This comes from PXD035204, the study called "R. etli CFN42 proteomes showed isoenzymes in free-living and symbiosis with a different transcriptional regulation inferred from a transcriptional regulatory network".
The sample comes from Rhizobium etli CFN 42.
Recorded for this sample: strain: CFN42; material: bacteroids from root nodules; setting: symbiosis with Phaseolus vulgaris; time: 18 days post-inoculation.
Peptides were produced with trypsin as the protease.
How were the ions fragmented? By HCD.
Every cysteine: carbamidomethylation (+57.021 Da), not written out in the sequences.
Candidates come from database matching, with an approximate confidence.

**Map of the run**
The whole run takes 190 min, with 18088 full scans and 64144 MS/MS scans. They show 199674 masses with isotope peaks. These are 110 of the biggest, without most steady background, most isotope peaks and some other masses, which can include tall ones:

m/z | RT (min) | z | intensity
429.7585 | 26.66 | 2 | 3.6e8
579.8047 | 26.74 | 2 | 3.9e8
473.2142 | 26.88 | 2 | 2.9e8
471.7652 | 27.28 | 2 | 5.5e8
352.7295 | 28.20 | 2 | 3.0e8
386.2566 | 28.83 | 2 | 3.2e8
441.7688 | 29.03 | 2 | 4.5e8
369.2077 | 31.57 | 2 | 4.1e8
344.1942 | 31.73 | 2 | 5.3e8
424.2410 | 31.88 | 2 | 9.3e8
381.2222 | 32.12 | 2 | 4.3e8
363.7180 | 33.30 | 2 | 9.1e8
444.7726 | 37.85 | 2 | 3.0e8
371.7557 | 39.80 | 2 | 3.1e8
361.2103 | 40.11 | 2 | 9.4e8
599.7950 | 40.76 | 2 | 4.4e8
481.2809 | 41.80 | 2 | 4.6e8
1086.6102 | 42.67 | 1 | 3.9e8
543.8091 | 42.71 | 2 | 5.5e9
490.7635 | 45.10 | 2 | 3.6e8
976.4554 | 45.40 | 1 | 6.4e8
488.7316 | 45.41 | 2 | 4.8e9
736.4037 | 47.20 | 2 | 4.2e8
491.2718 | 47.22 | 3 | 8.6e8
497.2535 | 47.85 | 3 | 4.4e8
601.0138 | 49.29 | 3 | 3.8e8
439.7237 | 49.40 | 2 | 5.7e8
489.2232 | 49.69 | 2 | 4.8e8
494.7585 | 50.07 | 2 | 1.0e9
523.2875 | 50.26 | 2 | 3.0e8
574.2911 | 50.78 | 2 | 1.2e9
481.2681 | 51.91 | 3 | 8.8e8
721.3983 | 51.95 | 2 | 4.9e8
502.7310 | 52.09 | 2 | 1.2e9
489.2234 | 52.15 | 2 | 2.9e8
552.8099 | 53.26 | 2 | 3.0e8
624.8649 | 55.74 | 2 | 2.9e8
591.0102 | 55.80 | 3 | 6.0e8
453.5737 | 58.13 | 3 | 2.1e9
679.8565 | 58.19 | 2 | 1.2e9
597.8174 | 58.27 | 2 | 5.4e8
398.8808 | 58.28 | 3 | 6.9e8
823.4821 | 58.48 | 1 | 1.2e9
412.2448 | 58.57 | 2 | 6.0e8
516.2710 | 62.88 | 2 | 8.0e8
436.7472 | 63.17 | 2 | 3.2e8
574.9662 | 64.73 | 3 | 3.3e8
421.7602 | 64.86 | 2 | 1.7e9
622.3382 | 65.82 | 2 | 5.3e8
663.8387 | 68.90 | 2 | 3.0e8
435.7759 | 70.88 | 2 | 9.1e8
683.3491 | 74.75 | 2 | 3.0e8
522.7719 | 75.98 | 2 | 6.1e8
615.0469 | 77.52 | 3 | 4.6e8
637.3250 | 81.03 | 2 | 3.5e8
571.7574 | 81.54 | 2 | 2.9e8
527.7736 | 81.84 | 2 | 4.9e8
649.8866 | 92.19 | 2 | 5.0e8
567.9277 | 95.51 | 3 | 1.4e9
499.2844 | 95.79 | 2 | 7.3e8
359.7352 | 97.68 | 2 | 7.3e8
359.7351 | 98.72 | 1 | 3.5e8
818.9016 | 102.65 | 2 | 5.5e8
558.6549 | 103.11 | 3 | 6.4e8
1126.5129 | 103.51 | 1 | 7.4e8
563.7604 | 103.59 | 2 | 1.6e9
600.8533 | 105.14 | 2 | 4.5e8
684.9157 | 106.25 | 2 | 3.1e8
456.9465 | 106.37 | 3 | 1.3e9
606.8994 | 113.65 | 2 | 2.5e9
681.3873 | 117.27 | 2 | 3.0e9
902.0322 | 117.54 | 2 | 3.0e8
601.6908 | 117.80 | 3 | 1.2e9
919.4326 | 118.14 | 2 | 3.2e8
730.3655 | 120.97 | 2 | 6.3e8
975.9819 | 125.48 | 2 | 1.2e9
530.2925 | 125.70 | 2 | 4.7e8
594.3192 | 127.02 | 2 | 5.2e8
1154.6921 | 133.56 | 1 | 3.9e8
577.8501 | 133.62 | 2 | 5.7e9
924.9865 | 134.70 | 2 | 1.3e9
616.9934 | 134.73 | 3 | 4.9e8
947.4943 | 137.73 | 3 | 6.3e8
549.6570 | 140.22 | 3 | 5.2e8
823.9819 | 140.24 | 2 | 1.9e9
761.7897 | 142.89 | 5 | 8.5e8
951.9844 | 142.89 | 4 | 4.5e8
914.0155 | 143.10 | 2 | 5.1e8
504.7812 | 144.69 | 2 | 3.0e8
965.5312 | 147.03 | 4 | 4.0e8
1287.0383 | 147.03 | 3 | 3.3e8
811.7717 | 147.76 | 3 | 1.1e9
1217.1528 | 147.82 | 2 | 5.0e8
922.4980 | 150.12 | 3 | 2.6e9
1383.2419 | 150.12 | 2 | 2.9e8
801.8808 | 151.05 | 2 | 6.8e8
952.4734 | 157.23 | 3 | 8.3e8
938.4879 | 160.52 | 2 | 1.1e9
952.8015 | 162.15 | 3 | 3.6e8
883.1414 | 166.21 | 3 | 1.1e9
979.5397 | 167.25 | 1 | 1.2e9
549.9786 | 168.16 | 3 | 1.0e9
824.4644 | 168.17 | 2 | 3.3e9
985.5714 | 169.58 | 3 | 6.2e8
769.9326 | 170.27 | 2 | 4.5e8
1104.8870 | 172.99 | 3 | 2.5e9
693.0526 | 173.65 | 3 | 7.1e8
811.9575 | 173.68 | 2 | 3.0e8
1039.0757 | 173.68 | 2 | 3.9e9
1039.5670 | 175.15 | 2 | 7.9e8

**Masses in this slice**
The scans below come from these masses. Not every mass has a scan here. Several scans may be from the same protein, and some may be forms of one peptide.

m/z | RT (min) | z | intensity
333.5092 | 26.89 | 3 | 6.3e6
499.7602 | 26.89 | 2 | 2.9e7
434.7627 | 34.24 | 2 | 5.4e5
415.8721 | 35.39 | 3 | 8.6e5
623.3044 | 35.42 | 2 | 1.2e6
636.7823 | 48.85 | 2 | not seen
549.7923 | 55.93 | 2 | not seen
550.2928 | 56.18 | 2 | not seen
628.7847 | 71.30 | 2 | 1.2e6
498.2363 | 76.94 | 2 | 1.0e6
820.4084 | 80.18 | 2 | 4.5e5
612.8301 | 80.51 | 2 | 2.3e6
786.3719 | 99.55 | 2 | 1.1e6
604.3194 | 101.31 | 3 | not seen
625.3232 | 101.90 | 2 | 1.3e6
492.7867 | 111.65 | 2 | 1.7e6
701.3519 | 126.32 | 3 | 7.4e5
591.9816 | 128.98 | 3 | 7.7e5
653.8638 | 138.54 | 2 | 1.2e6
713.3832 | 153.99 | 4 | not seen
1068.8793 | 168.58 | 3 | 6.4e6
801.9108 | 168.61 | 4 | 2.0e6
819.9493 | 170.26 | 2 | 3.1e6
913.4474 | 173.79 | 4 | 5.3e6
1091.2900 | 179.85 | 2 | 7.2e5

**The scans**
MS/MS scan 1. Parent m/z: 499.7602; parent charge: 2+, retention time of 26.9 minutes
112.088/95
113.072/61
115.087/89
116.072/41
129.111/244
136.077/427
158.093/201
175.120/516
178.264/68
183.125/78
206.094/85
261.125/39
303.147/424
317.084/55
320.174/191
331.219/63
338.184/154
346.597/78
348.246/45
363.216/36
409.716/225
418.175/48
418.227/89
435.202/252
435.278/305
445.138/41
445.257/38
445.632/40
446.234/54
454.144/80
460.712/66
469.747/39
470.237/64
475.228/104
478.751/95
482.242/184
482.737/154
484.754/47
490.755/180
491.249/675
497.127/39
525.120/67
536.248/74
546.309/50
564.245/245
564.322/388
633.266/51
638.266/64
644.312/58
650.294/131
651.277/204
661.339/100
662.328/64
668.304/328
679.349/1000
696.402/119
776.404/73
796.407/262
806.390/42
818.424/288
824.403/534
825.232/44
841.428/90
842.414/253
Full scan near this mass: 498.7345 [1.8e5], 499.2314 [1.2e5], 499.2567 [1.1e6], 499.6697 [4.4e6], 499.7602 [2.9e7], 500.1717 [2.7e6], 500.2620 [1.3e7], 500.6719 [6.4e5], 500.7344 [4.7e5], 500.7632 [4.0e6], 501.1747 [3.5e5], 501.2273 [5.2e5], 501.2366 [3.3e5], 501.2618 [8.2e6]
Marked peaks:
112.088 → R-NH3 immonium
129.111 → a1
136.077 → Y immonium
158.093 → y1-NH3
175.120 → y1
303.147 → b2-NH3
320.174 → b2
418.175 → b3-NH3
435.202 → b3
435.278 → y3
490.755 → precursor-H2O^2
491.249 → precursor-NH3^2
536.248 → a4
546.309 → y4-H2O
564.245 → b4
564.322 → y4
661.339 → y5-H2O
662.328 → y5-NH3
679.349 → y5
796.407 → a6
806.390 → b6-H2O
824.403 → b6
842.414 → y6
Possible peptides:
1. RYDEIFR: 0.98
Protein: Uncharacterized protein (RHE_CH00230, Q2KDN2)

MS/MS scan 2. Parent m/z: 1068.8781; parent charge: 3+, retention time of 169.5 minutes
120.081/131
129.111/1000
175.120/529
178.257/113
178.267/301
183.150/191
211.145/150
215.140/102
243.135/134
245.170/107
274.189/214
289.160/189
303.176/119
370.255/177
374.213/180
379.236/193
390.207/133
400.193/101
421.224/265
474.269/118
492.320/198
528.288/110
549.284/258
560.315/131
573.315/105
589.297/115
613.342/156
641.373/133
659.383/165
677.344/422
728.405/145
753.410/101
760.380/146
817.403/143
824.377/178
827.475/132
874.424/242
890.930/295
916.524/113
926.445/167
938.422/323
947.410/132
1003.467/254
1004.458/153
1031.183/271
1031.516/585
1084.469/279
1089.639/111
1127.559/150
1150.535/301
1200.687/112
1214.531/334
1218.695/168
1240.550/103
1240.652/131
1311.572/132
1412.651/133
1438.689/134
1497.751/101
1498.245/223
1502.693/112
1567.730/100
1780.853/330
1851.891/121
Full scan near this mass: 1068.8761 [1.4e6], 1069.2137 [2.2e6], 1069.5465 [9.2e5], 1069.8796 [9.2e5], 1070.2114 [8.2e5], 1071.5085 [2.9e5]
Marked peaks:
120.081 → F immonium
175.120 → y1
183.150 → a2
211.145 → b2
274.189 → y2
379.236 → b4
474.269 → y4
492.320 → b5
589.297 → y5
890.930 → y17^2
926.445 → y18^2
947.410 → y8
1031.183 → y30^3
1031.516 → y30^3 M+1
1084.469 → y9
1127.559 → y22^2
1240.550 → y11
1240.652 → b12
1412.651 → y13
1497.751 → y29^2
1498.245 → y29^2 M+1
1780.853 → y17
1851.891 → y18
Possible peptides:
1. IPPALLDACFAAIAPTGLTAGVHNEDDEAVR: 0.99
Protein: Probable allantoinase protein (RHE_CH00351, Q2KDB3)

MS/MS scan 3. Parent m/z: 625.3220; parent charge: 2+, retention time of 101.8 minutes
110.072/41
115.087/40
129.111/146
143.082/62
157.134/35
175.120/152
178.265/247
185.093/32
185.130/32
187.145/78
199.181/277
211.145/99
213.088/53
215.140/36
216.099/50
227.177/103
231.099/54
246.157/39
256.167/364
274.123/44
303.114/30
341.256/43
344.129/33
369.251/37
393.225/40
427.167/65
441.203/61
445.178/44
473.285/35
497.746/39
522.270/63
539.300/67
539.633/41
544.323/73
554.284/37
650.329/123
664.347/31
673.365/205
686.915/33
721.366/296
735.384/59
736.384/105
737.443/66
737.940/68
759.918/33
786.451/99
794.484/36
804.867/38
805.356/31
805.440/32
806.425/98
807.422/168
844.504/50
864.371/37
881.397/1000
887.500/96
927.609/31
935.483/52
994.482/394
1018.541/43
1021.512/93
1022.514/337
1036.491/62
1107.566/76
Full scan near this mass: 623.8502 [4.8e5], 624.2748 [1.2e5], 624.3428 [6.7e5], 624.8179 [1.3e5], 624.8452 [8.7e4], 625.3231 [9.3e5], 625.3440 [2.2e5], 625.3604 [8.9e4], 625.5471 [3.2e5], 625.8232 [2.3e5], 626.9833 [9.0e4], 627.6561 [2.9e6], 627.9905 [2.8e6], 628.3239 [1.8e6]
Marked peaks:
115.087 → a2
143.082 → b2
157.134 → int AL-CO
175.120 → y1
185.130 → int AL
199.181 → int LI-CO
227.177 → int LI
246.157 → y2
256.167 → b3
274.123 → int IC
341.256 → a4
369.251 → b4
393.225 → y3
441.203 → y7^2
497.746 → y8^2
522.270 → y4
554.284 → y9^2
650.329 → y5
721.366 → y6
864.371 → y7-NH3
881.397 → y7
994.482 → y8
1107.566 → y9
Possible peptides:
1. AALICAQEFAR: 0.99
Protein: Probable oxidoreductase protein (RHE_PE00179, Q2K0H0)

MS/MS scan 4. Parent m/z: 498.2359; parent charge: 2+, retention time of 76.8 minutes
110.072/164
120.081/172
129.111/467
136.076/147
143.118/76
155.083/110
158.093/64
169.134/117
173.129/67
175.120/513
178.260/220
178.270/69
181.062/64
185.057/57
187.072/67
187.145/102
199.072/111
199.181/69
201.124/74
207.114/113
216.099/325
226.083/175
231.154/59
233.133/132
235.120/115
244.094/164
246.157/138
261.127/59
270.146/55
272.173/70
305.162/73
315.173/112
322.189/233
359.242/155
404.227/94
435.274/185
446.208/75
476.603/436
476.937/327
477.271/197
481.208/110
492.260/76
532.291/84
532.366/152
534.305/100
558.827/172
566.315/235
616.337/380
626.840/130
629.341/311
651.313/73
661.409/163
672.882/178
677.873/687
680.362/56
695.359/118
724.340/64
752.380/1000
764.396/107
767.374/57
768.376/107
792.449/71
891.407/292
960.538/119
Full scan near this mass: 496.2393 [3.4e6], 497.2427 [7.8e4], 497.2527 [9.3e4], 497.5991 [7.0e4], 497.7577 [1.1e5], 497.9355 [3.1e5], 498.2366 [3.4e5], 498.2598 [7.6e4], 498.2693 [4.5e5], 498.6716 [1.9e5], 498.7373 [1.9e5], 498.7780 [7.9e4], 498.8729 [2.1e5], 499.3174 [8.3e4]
Marked peaks:
120.081 → F immonium
158.093 → y1-NH3
175.120 → y1
216.099 → a2
226.083 → b2-H2O
244.094 → b2
305.162 → y2-NH3
322.189 → y2
435.274 → y3
566.315 → y4
695.359 → y5
752.380 → y6
Possible peptides:
1. NEGEMIFR: 0.99
Protein: Malto-oligosyltrehalose trehalohydrolase (RHE_PF00263, Q2JZ33)

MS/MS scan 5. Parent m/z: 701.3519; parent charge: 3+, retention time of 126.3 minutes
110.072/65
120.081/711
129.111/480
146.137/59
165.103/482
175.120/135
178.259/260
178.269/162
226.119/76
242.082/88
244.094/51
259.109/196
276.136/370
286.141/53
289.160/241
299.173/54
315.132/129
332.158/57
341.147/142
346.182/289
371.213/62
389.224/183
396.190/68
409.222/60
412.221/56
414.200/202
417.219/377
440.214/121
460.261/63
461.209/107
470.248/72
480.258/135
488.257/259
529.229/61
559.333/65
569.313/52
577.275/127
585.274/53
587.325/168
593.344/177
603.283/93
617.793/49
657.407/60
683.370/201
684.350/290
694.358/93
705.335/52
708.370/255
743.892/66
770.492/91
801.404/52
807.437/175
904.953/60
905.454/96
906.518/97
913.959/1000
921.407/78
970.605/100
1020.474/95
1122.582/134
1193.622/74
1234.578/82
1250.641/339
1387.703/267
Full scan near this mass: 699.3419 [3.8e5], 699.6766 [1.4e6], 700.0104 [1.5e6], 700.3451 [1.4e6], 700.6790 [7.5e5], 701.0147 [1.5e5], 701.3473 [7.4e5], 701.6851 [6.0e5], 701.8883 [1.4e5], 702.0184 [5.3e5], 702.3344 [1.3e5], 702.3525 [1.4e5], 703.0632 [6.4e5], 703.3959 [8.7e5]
Marked peaks:
110.072 → H immonium
120.081 → F immonium
175.120 → y1
226.119 → int QP
244.094 → int QD
259.109 → b2-NH3
276.136 → b2
341.147 → int PQD
409.222 → y3
440.214 → int PQDV
480.258 → y4
577.275 → int PQDVH
593.344 → y5
694.358 → y13^2
708.370 → y6
743.892 → y14^2
801.404 → y15^2
807.437 → y7
904.953 → y17-H2O^2
905.454 → y17-NH3^2
913.959 → y17^2
1122.582 → y10
1193.622 → y11
1250.641 → y12
1387.703 → y13
Possible peptides:
1. FQPQDVHGASEVVDLAAYR: 0.99
Protein: Malto-oligosyltrehalose trehalohydrolase (RHE_PF00263, Q2JZ33)

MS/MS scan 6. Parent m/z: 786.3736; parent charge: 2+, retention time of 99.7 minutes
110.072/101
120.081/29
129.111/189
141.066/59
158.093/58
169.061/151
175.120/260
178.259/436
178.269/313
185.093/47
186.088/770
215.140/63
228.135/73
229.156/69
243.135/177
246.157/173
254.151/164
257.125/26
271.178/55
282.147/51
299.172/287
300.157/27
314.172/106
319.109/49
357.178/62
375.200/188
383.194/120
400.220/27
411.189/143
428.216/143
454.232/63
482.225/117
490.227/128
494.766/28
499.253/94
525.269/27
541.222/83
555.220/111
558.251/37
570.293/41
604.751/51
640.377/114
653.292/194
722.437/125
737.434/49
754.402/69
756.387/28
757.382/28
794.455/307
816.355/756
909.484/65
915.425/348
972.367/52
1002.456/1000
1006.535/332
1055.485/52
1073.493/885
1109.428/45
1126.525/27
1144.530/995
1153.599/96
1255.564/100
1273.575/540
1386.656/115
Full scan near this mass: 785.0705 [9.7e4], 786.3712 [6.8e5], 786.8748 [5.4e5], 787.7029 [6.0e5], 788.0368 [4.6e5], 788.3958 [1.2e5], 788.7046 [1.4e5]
Marked peaks:
158.093 → a2
169.061 → b2-NH3
175.120 → y1
186.088 → b2
215.140 → int LE-CO
228.135 → int NL
243.135 → int LE
246.157 → y2
271.178 → a3
282.147 → b3-NH3
299.172 → b3
314.172 → int LEA
357.178 → int NLE
375.200 → y3
400.220 → a4
411.189 → b4-NH3
428.216 → b4
482.225 → b5-NH3
490.227 → y4
499.253 → b5
570.293 → b6
653.292 → y5
756.387 → b8
816.355 → y6
915.425 → y7
1002.456 → y8
1055.485 → y9-H2O
1073.493 → y9
1126.525 → y10-H2O
1144.530 → y10
1255.564 → y11-H2O
1273.575 → y11
1386.656 → y12
Possible peptides:
1. ANLEAASVYYDEAR: 0.99
Protein: AMP nucleosidase (RHE_CH00419, Q2KD45)

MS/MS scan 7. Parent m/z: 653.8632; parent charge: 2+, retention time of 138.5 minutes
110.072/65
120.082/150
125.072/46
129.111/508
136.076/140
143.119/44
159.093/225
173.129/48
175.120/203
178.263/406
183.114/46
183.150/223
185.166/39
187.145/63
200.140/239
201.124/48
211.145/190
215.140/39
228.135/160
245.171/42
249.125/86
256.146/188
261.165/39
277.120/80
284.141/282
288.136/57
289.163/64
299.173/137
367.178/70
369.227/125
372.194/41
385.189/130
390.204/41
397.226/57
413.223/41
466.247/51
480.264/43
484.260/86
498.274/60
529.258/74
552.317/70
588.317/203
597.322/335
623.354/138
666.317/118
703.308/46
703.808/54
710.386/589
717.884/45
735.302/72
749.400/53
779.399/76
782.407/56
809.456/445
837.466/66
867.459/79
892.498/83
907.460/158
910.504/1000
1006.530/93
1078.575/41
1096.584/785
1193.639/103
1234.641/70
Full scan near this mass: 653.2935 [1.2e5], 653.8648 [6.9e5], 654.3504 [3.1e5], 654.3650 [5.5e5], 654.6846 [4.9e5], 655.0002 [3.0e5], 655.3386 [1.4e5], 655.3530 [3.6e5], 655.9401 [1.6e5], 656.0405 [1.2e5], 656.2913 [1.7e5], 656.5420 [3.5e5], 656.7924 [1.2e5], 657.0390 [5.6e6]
Marked peaks:
136.076 → Y immonium
159.093 → W immonium
173.129 → int TV-CO
175.120 → y1
183.114 → int TV-H2O
183.150 → a2
201.124 → int TV
211.145 → b2
256.146 → int PW-CO
284.141 → int PW
288.136 → int WT
367.178 → int PWT-H2O
369.227 → a3
385.189 → int PWT
397.226 → b3
480.264 → b4-H2O
484.260 → int PWTV
498.274 → b4
552.317 → y4
588.317 → y10-H2O^2
597.322 → y10^2
623.354 → y5
710.386 → y6
809.456 → y7
892.498 → y8-H2O
910.504 → y8
1078.575 → y9-H2O
1096.584 → y9
1193.639 → y10
Possible peptides:
1. LPWTVSATYLR: 0.99
Protein: Probable allantoinase protein (RHE_CH00351, Q2KDB3)

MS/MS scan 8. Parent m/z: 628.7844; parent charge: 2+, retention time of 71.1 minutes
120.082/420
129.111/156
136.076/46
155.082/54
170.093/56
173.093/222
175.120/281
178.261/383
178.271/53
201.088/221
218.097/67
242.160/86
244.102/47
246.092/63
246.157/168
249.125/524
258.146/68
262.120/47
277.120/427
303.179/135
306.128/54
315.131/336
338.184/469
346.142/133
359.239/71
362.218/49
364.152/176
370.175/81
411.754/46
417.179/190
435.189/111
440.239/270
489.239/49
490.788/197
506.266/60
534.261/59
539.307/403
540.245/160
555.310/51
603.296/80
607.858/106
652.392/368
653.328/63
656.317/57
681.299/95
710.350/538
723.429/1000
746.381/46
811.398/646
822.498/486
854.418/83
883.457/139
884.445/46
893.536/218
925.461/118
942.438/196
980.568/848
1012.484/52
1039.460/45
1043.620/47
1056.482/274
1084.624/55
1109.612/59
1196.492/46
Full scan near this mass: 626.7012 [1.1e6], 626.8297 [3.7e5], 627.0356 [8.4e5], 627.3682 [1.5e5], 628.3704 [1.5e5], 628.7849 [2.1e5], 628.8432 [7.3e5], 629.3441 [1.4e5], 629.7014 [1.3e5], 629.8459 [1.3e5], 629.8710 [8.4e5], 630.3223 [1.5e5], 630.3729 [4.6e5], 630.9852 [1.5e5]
Marked peaks:
136.076 → Y immonium
173.093 → a2
175.120 → y1
201.088 → b2
258.146 → int GLS
315.131 → b3
338.184 → y2
540.245 → y4
653.328 → y5
710.350 → y6
811.398 → y7
942.438 → y8
1039.460 → y9-NH3
1056.482 → y9
Possible peptides:
1. AENMTGLSDYR: 0.99
Protein: Ring-cleaving dioxygenase protein (RHE_CH01232, Q2KAU9)

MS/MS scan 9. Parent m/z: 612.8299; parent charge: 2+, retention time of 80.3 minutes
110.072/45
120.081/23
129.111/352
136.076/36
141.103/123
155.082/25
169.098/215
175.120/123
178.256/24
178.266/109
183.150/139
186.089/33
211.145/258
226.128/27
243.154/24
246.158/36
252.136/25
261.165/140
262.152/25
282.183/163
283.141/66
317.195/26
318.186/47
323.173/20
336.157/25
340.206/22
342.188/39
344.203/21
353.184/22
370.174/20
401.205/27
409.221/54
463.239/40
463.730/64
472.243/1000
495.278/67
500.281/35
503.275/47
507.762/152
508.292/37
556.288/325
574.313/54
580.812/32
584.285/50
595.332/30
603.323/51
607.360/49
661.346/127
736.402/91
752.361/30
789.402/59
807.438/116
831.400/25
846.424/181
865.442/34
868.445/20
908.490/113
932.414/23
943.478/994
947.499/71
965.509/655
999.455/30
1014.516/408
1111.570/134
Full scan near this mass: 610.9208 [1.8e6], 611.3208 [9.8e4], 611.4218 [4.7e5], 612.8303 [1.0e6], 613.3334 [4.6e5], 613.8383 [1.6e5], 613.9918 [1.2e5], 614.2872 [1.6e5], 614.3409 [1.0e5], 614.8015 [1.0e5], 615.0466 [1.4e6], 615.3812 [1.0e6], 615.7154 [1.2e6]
Marked peaks:
141.103 → int PA-CO
155.082 → int PG
169.098 → int PA
175.120 → y1
183.150 → a2
186.089 → int GQ
211.145 → b2
246.158 → y2
282.183 → b3
283.141 → int PGQ
317.195 → y3
323.173 → int PAPG
370.174 → int PGQS
463.239 → y9-H2O^2
463.730 → y9-NH3^2
472.243 → y9^2
503.275 → y4
507.762 → y10^2
556.288 → y11^2
574.313 → y5
661.346 → y6
789.402 → y7
846.424 → y8
943.478 → y9
1014.516 → y10
1111.570 → y11
Possible peptides:
1. IPAPGQSAWAAR: 0.99
Protein: AMP nucleosidase (RHE_CH00419, Q2KD45)

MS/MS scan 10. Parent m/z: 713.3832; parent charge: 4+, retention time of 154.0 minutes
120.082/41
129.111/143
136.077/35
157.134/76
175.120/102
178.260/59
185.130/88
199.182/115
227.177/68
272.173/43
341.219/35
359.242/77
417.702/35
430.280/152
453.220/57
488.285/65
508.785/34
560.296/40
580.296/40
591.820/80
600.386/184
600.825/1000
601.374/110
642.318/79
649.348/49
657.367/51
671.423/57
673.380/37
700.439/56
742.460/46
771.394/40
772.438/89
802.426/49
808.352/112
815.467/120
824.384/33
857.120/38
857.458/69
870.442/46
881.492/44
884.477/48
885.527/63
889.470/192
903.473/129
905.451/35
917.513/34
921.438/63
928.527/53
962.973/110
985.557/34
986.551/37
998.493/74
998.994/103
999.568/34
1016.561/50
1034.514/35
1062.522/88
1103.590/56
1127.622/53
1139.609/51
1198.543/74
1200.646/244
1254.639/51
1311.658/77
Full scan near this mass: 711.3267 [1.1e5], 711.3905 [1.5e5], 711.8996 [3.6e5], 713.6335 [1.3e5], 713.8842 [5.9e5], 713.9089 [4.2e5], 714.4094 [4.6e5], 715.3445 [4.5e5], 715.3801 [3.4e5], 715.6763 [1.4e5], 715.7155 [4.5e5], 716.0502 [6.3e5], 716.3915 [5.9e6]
Marked peaks:
157.134 → a2
175.120 → y1
185.130 → b2
359.242 → y3
430.280 → y4
600.386 → y6
657.367 → y21^3
671.423 → y7
742.460 → y8
857.120 → y26^3
857.458 → y26^3 M+1
881.492 → y19^2
889.470 → y27^3
928.527 → y10
999.568 → y11
1127.622 → y13
Possible peptides:
1. IAPGWLENHAILAAEHGAAADAAGLAIAR: 0.90
Protein: Glutamine amidotransferase protein (RHE_CH00245, Q2KDL8)
Probably mixed in: LLPSLTELFTHR, charge 2, m/z 713.91; its peaks: b2 227.177, y4 560.296, y5 673.380, y6 802.426, y7 903.473, y8 1016.561, y9 1103.590, y10 1200.646

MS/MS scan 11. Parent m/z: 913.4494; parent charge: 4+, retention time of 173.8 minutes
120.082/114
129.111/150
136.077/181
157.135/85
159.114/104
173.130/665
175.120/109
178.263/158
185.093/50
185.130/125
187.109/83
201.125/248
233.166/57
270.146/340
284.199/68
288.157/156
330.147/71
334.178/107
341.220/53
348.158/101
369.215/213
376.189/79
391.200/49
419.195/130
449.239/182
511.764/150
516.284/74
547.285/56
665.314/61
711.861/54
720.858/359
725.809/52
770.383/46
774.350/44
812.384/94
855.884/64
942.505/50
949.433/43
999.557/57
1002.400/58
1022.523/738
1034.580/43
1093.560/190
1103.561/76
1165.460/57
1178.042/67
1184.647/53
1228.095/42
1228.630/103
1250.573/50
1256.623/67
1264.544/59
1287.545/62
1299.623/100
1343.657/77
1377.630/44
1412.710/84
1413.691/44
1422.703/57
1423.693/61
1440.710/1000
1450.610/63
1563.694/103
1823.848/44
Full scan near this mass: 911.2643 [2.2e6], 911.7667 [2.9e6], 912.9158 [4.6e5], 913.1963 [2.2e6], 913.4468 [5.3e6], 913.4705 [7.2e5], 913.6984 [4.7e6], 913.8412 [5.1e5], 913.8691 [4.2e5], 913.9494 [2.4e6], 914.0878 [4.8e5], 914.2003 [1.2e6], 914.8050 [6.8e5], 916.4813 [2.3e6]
Marked peaks:
120.082 → F immonium
136.077 → Y immonium
159.114 → int SV-CO
173.130 → a2
175.120 → y1
185.093 → int PS
187.109 → int SV
201.125 → b2
270.146 → b3-H2O
288.157 → b3
330.147 → int PSY-H2O
334.178 → int SVF
348.158 → int PSY
369.215 → b4-H2O
376.189 → int FLD
391.200 → int NYI
419.195 → int PSYA
449.239 → y3
511.764 → y8^2
516.284 → b5-H2O
547.285 → y9^2
665.314 → y5
720.858 → y12^2
812.384 → y6
1022.523 → y8
1093.560 → y9
1256.623 → y10
1343.657 → y11
1422.703 → y12-H2O
1423.693 → y12-NH3
1440.710 → y12
Possible peptides:
1. SISVFLDAVYNHFGPDGNYIPSYAPLFTDHHR isolated at M+1: 0.90
Protein: Malto-oligosyltrehalose trehalohydrolase (RHE_PF00263, Q2JZ33)

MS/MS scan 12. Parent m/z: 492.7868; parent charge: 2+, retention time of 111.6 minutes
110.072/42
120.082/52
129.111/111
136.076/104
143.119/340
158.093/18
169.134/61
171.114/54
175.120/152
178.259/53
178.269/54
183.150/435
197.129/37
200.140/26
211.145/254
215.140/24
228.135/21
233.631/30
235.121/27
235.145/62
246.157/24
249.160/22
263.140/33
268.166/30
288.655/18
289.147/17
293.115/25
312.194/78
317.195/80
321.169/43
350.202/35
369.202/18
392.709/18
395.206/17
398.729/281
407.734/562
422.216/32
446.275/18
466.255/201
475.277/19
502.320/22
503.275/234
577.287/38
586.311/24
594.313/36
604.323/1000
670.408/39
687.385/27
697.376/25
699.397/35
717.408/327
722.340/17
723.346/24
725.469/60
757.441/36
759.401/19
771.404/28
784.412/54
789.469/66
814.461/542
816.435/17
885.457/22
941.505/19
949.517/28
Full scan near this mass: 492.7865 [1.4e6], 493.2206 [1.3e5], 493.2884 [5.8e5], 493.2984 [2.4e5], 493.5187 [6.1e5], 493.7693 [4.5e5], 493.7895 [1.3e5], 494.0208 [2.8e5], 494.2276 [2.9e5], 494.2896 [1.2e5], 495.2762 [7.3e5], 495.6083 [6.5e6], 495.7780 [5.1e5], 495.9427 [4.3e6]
Marked peaks:
143.119 → a2
158.093 → y1-NH3
171.114 → b2
175.120 → y1
183.150 → int IP-CO
197.129 → int LT-H2O
211.145 → int IP
215.140 → int LT
246.157 → y2
268.166 → b3
312.194 → int PLT
317.195 → y3
350.202 → y6-H2O^2
398.729 → y7-H2O^2
407.734 → y7^2
503.275 → y4
586.311 → y5-H2O
604.323 → y5
699.397 → y6-H2O
717.408 → y6
814.461 → y7
Possible peptides:
1. GIPLTWAAR: 0.99
Protein: Probable allantoinase protein (RHE_CH00351, Q2KDB3)
Probably mixed in: VYLPHPEILESVQPGHR, charge 4, m/z 493.52; its peaks: b2 263.140, y3 369.202, y4 466.255, y5 594.313, b8 949.517

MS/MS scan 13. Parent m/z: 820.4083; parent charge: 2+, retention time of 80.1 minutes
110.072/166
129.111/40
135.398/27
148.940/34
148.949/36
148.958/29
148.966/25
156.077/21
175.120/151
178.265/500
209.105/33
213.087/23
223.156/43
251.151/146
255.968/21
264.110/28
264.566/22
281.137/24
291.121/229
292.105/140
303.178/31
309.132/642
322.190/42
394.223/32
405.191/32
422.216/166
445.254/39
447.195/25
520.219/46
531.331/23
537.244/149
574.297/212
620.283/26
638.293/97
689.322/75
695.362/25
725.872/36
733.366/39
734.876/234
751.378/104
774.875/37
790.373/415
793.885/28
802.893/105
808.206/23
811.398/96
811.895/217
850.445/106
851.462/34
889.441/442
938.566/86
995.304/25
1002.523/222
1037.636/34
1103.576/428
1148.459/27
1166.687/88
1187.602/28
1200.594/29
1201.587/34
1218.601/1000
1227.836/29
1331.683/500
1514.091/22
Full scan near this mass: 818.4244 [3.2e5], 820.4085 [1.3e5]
Marked peaks:
110.072 → H immonium
175.120 → y1
223.156 → int HL-CO
251.151 → int HL
281.137 → a3
291.121 → b3-H2O
292.105 → b3-NH3
303.178 → y3
309.132 → b3
394.223 → a4
405.191 → b4-NH3
422.216 → b4
445.254 → y5
520.219 → b5-NH3
537.244 → b5
574.297 → y6
620.283 → b6-H2O
638.293 → b6
689.322 → y7
725.872 → y14-H2O^2
733.366 → b7-H2O
734.876 → y14^2
751.378 → b7
790.373 → y8
811.398 → precursor-H2O^2
811.895 → precursor-NH3^2
850.445 → b8
889.441 → y9
1002.523 → y10
1103.576 → y11
1200.594 → y12-H2O
1201.587 → y12-H2O M+1
1218.601 → y12
1331.683 → y13
Possible peptides:
1. GNHLDTLVTDEAAGAR: 0.99
Protein: Transcriptional regulator protein, CRP family (RHE_PB00075, Q2K1Z8)

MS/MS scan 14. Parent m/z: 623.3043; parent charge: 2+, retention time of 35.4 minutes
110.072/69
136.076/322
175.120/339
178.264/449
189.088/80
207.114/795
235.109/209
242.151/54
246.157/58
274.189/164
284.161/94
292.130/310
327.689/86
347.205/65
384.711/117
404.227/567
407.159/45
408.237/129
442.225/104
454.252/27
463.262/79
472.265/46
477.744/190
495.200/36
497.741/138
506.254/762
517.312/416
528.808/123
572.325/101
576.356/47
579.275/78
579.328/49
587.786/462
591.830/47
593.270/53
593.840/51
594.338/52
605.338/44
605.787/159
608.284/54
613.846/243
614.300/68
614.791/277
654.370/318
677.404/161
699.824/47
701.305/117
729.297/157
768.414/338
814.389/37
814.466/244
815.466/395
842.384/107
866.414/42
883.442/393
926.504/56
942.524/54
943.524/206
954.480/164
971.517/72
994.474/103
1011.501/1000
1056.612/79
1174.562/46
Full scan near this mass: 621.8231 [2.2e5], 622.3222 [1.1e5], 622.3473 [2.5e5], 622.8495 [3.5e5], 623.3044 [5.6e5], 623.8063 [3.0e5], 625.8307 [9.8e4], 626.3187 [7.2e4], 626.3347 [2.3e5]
Marked peaks:
110.072 → H immonium
136.076 → Y immonium
175.120 → y1
207.114 → a2
235.109 → b2
246.157 → y2
292.130 → b3
327.689 → y6^2
347.205 → y3
384.711 → y7^2
404.227 → y4
407.159 → int YGAD
442.225 → y8^2
477.744 → y9^2
497.741 → y10-NH3^2
506.254 → y10^2
517.312 → y5
579.275 → y11-NH3^2
587.786 → y11^2
614.300 → precursor-H2O^2
614.791 → precursor-NH3^2
654.370 → y6
701.305 → a7
729.297 → b7
768.414 → y7
814.389 → a8
842.384 → b8
866.414 → y8-NH3
883.442 → y8
954.480 → y9
994.474 → y10-NH3
1011.501 → y10
1174.562 → y11
Possible peptides:
1. AYGADNHLGTAR: 0.99
Protein: Glutamine amidotransferase protein (RHE_CH00245, Q2KDL8)

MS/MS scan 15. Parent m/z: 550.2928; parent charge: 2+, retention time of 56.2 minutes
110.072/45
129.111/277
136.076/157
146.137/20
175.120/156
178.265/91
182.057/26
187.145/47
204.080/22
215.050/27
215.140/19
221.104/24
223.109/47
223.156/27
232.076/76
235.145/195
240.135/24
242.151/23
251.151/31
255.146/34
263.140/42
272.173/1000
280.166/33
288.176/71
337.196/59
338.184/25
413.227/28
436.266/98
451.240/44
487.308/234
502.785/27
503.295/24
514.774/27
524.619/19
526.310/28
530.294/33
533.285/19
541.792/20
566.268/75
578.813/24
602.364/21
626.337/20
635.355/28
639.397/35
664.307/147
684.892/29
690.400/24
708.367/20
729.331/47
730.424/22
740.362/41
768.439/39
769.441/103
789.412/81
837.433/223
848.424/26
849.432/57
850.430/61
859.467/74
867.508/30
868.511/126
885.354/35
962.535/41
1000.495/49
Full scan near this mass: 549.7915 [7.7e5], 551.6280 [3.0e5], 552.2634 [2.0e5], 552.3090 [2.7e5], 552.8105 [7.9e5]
Marked peaks:
110.072 → H immonium
175.120 → y1
204.080 → a2
232.076 → b2
255.146 → y4-NH3^2
413.227 → y3
526.310 → y4
639.397 → y5
768.439 → y6
769.441 → y6 M+1
867.508 → y7
868.511 → y7 M+1
Possible peptides:
1. ACVELLTHR isolated at M+1: 0.90
Protein: Probable oxidoreductase protein (RHE_PE00179, Q2K0H0)

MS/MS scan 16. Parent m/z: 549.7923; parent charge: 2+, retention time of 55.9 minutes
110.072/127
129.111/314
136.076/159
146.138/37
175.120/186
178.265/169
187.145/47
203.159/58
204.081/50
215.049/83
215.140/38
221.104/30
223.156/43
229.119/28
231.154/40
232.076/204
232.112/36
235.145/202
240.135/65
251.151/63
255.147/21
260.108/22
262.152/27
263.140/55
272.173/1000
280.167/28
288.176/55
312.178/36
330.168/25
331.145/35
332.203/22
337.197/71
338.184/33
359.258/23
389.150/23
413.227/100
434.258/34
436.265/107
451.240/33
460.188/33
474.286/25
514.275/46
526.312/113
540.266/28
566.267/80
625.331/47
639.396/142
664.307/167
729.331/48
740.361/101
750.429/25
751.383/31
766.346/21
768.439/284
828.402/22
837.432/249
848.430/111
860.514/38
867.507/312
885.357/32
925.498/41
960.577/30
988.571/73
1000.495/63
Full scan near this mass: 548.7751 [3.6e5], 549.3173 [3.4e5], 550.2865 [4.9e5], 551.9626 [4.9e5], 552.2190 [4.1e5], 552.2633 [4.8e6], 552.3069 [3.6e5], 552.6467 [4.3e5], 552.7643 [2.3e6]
Marked peaks:
110.072 → H immonium
175.120 → y1
204.081 → a2
232.076 → b2
255.147 → y4-NH3^2
312.178 → y2
331.145 → b3
389.150 → int CVE
413.227 → y3
434.258 → y7^2
460.188 → b4
514.275 → y8^2
526.312 → y4
639.396 → y5
750.429 → y6-H2O
768.439 → y6
867.507 → y7
Possible peptides:
1. ACVELLTHR: 0.99
Protein: Probable oxidoreductase protein (RHE_PE00179, Q2K0H0)

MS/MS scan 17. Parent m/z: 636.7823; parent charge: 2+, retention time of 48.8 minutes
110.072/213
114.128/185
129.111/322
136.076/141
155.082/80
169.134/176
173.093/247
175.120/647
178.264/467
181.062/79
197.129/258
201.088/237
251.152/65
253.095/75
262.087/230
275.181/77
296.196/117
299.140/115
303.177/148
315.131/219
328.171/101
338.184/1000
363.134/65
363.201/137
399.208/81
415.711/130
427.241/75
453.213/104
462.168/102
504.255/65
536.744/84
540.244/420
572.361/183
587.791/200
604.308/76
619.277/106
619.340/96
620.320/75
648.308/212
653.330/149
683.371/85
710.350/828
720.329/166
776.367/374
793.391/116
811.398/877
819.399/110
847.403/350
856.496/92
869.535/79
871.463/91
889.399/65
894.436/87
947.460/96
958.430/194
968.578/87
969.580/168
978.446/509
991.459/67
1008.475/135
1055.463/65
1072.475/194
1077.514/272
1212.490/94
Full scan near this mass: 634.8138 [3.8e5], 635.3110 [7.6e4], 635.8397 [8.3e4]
Compared with scan 8, this peptide measures about 16.00 Da heavier. Recurring here: scan 8's b2, b3, y1, y2, y4, y5, y6 and y7. Shifted by that mass: scan 8's y8 to 958.430, y9 to 1072.475.
Marked peaks:
136.076 → Y immonium
173.093 → a2
175.120 → y1
201.088 → b2
262.087 → int NM[+15.9949]
315.131 → b3
338.184 → y2
363.134 → int NM[+15.9949]T
453.213 → y3
462.168 → b4
536.744 → y9^2
540.244 → y4
653.330 → y5
710.350 → y6
793.391 → y7-H2O
811.398 → y7
894.436 → y8-CH4SO
958.430 → y8
1008.475 → y9-CH4SO
1072.475 → y9
Possible peptides:
1. AENM[+15.9949]TGLSDYR: 0.99
Protein: Ring-cleaving dioxygenase protein (RHE_CH01232, Q2KAU9)

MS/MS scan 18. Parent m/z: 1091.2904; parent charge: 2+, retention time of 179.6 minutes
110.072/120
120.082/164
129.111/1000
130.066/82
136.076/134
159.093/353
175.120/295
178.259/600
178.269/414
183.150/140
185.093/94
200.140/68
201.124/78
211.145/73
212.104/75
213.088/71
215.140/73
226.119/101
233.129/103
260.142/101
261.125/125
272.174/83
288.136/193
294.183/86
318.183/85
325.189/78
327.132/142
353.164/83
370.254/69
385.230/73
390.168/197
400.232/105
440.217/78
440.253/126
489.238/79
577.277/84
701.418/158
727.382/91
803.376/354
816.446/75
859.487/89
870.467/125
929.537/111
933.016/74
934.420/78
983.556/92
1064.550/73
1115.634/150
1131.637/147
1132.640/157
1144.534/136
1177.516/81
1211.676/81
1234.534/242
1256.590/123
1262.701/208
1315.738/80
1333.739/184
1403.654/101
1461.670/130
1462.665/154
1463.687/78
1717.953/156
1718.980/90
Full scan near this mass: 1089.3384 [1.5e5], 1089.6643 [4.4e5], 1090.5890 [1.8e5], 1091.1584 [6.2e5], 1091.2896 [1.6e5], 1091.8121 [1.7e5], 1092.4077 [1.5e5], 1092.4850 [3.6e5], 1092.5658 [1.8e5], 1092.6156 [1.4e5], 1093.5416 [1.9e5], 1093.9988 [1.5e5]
Marked peaks: none
Possible peptides: unidentified

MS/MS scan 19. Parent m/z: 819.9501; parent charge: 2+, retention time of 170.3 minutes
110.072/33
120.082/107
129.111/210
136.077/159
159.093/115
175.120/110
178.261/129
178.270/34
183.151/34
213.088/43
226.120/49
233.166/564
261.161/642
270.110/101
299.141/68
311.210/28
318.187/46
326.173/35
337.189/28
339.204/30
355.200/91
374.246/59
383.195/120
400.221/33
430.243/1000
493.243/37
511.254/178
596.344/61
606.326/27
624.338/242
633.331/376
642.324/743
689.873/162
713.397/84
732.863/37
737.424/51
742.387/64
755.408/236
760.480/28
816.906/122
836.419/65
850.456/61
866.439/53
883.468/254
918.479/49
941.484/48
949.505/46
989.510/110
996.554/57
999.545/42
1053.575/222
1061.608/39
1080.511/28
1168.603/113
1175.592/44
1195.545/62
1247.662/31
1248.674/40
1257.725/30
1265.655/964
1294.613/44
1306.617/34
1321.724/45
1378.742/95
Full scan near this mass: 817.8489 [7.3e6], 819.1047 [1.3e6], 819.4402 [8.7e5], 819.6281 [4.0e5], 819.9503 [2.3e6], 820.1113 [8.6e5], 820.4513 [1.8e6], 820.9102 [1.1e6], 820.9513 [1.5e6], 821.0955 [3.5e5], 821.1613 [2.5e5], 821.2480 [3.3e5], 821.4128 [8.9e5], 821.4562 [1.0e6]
Marked peaks:
120.082 → F immonium
175.120 → y1
213.088 → int PD
233.166 → a2
261.161 → b2
270.110 → int PDG
326.173 → int LPD
339.204 → int QIP
374.246 → b3
383.195 → int LPDG
430.243 → y4
511.254 → int PDGLQ
624.338 → int PDGLQI
633.331 → y12^2
642.324 → y6
689.873 → y13^2
755.408 → y7
866.439 → y8-NH3
883.468 → y8
996.554 → y9
1053.575 → y10
1168.603 → y11
1265.655 → y12
1378.742 → y13
Possible peptides:
1. FILPDGLQIPDPASR: 0.99
Protein: Malto-oligosyltrehalose trehalohydrolase (RHE_PF00263, Q2JZ33)

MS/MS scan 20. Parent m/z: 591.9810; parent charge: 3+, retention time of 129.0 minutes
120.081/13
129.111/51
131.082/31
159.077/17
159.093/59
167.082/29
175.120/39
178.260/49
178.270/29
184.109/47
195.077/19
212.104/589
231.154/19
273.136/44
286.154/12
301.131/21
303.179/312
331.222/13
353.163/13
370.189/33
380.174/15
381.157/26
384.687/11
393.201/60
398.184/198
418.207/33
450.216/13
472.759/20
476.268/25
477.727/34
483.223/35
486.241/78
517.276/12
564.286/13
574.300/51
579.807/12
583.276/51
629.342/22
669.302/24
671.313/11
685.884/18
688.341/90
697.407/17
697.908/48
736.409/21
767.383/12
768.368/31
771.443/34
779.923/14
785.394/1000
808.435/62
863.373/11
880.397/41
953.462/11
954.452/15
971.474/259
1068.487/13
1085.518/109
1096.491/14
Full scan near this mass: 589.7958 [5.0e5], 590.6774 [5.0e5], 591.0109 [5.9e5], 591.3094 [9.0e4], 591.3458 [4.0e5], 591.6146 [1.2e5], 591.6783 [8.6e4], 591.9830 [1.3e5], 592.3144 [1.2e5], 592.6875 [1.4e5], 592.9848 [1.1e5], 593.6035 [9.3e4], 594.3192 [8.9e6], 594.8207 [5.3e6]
Marked peaks:
131.082 → a2
159.077 → b2
159.093 → W immonium
175.120 → y1
331.222 → y2
472.759 → y8^2
486.241 → y4-NH3
579.807 → y10^2
629.342 → y11^2
685.884 → y12^2
736.409 → y13^2
779.923 → y14^2
808.435 → y15^2
Possible peptides:
1. SAGSTLVVDWALAGDRR: 0.90
Protein: Malto-oligosyltrehalose trehalohydrolase (RHE_PF00263, Q2JZ33)

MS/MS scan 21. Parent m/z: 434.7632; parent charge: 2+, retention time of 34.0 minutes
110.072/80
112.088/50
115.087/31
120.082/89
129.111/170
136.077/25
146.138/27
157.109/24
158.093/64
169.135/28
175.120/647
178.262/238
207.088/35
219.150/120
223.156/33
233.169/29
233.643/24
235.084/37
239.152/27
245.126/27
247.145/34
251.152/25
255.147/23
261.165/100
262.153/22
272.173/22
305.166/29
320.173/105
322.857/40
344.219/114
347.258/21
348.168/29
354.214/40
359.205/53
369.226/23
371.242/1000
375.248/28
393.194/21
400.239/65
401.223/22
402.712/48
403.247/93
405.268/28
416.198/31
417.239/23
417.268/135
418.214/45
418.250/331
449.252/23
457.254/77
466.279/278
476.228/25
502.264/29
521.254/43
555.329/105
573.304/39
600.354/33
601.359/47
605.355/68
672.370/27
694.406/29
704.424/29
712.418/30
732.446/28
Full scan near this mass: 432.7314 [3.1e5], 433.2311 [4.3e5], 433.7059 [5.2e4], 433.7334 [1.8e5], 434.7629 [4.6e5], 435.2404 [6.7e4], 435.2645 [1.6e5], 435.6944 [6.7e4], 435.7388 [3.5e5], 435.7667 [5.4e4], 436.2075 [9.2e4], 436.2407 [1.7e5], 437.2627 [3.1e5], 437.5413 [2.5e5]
Marked peaks:
112.088 → R-NH3 immonium
120.082 → F immonium
157.109 → y1-H2O
158.093 → y1-NH3
175.120 → y1
219.150 → a2
233.643 → y4^2
247.145 → b2
255.147 → y2-NH3
272.173 → y2
369.226 → y3
375.248 → a3
403.247 → b3
449.252 → y4-NH3
466.279 → y4
605.355 → y5-NH3
694.406 → b6
704.424 → y6-NH3
Possible peptides:
1. FVRPPPR: 0.99
Protein: Probable allantoinase protein (RHE_CH00351, Q2KDB3)

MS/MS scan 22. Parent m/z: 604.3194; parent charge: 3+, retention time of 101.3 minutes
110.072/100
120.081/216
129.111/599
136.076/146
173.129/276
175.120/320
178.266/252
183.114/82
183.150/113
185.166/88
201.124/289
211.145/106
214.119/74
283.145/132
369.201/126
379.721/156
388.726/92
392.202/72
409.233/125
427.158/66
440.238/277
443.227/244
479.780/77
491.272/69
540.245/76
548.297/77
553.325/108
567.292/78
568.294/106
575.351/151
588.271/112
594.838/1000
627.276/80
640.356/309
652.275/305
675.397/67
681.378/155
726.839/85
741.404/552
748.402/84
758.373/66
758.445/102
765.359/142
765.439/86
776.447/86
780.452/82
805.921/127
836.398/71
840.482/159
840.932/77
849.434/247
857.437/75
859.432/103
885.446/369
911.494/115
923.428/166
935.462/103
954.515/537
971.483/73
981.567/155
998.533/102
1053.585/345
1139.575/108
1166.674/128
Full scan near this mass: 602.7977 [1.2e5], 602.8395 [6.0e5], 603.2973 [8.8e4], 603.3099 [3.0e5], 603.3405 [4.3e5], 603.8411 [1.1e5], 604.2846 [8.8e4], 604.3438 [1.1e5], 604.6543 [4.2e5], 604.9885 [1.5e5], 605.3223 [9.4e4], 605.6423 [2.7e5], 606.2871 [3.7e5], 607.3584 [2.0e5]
Marked peaks:
110.072 → H immonium
173.129 → a2
175.120 → y1
183.114 → b2-H2O
201.124 → b2
214.119 → int VN
369.201 → y3
440.238 → y4
553.325 → y5
627.276 → b8-H2O
640.356 → y6
741.404 → y7
748.402 → y16^2
758.373 → b9
805.921 → y17^2
840.482 → y8
840.932 → y18-NH3^2
849.434 → y18^2
857.437 → b10
954.515 → y9
971.483 → b11
1053.585 → y10
1166.674 → y11
Possible peptides:
1. ISN[+0.9840]GGGGTIVNVTSIAGHR: 0.98
Protein: Probable oxidoreductase protein (RHE_PE00179, Q2K0H0)

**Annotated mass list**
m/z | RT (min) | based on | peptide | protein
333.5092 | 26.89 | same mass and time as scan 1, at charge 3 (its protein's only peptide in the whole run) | RYDEIFR | Uncharacterized protein (Q2KDN2) (rests on one peptide)
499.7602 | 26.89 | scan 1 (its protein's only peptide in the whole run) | RYDEIFR | Uncharacterized protein (Q2KDN2) (rests on one peptide)
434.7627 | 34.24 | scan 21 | FVRPPPR | Probable allantoinase protein (Q2KDB3)
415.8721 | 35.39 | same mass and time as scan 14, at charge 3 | AYGADNHLGTAR | Glutamine amidotransferase protein (Q2KDL8)
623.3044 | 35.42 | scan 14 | AYGADNHLGTAR | Glutamine amidotransferase protein (Q2KDL8)
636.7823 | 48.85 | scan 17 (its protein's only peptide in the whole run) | AENM[+15.9949]TGLSDYR | Ring-cleaving dioxygenase protein (Q2KAU9) (rests on one peptide)
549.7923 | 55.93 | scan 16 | ACVELLTHR | Probable oxidoreductase protein (Q2K0H0)
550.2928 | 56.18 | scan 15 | ACVELLTHR isolated at M+1 | Probable oxidoreductase protein (Q2K0H0)
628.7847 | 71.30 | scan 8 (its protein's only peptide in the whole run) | AENMTGLSDYR | Ring-cleaving dioxygenase protein (Q2KAU9) (rests on one peptide)
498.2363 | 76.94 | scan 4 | NEGEMIFR | Malto-oligosyltrehalose trehalohydrolase (Q2JZ33)
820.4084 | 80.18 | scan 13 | GNHLDTLVTDEAAGAR | Transcriptional regulator protein, CRP family (Q2K1Z8)
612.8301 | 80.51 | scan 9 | IPAPGQSAWAAR | AMP nucleosidase (Q2KD45)
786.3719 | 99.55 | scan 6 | ANLEAASVYYDEAR | AMP nucleosidase (Q2KD45)
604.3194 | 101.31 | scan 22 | ISN[+0.9840]GGGGTIVNVTSIAGHR | Probable oxidoreductase protein (Q2K0H0)
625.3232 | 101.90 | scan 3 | AALICAQEFAR | Probable oxidoreductase protein (Q2K0H0)
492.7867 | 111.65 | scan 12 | GIPLTWAAR | Probable allantoinase protein (Q2KDB3)
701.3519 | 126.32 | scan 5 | FQPQDVHGASEVVDLAAYR | Malto-oligosyltrehalose trehalohydrolase (Q2JZ33)
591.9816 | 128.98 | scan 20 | SAGSTLVVDWALAGDRR | Malto-oligosyltrehalose trehalohydrolase (Q2JZ33)
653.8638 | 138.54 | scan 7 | LPWTVSATYLR | Probable allantoinase protein (Q2KDB3)
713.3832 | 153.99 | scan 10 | IAPGWLENHAILAAEHGAAADAAGLAIAR | Glutamine amidotransferase protein (Q2KDL8)
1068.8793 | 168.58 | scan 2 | IPPALLDACFAAIAPTGLTAGVHNEDDEAVR | Probable allantoinase protein (Q2KDB3)
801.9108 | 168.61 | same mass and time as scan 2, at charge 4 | IPPALLDACFAAIAPTGLTAGVHNEDDEAVR | Probable allantoinase protein (Q2KDB3)
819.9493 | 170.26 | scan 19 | FILPDGLQIPDPASR | Malto-oligosyltrehalose trehalohydrolase (Q2JZ33)
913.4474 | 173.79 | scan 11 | SISVFLDAVYNHFGPDGNYIPSYAPLFTDHHR isolated at M+1 | Malto-oligosyltrehalose trehalohydrolase (Q2JZ33)
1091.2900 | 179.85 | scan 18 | unassigned | -

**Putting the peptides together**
- Scans 2, 7, 12 and 21: 4 peptides of Probable allantoinase protein (RHE_CH00351, Q2KDB3). These scans cover residues 160-190, 351-359, 416-426 and 445-451 of its 459 residues.
- Scans 3, 15, 16 and 22: 3 peptides of Probable oxidoreductase protein (RHE_PE00179, Q2K0H0). These scans cover residues 21-29, 108-118 and 121-139 of its 242 residues.
- Scans 4, 5, 11, 19 and 20: 5 peptides of Malto-oligosyltrehalose trehalohydrolase (RHE_PF00263, Q2JZ33). These scans cover residues 62-95, 188-219, 526-542 and 561-568 of its 597 residues.
- Scans 6 and 9: 2 peptides of AMP nucleosidase (RHE_CH00419, Q2KD45). These scans cover residues 146-157 and 163-176 of its 341 residues.
- Scans 10 and 14: 2 peptides of Glutamine amidotransferase protein (RHE_CH00245, Q2KDL8). These scans cover residues 97-108 and 198-226 of its 245 residues.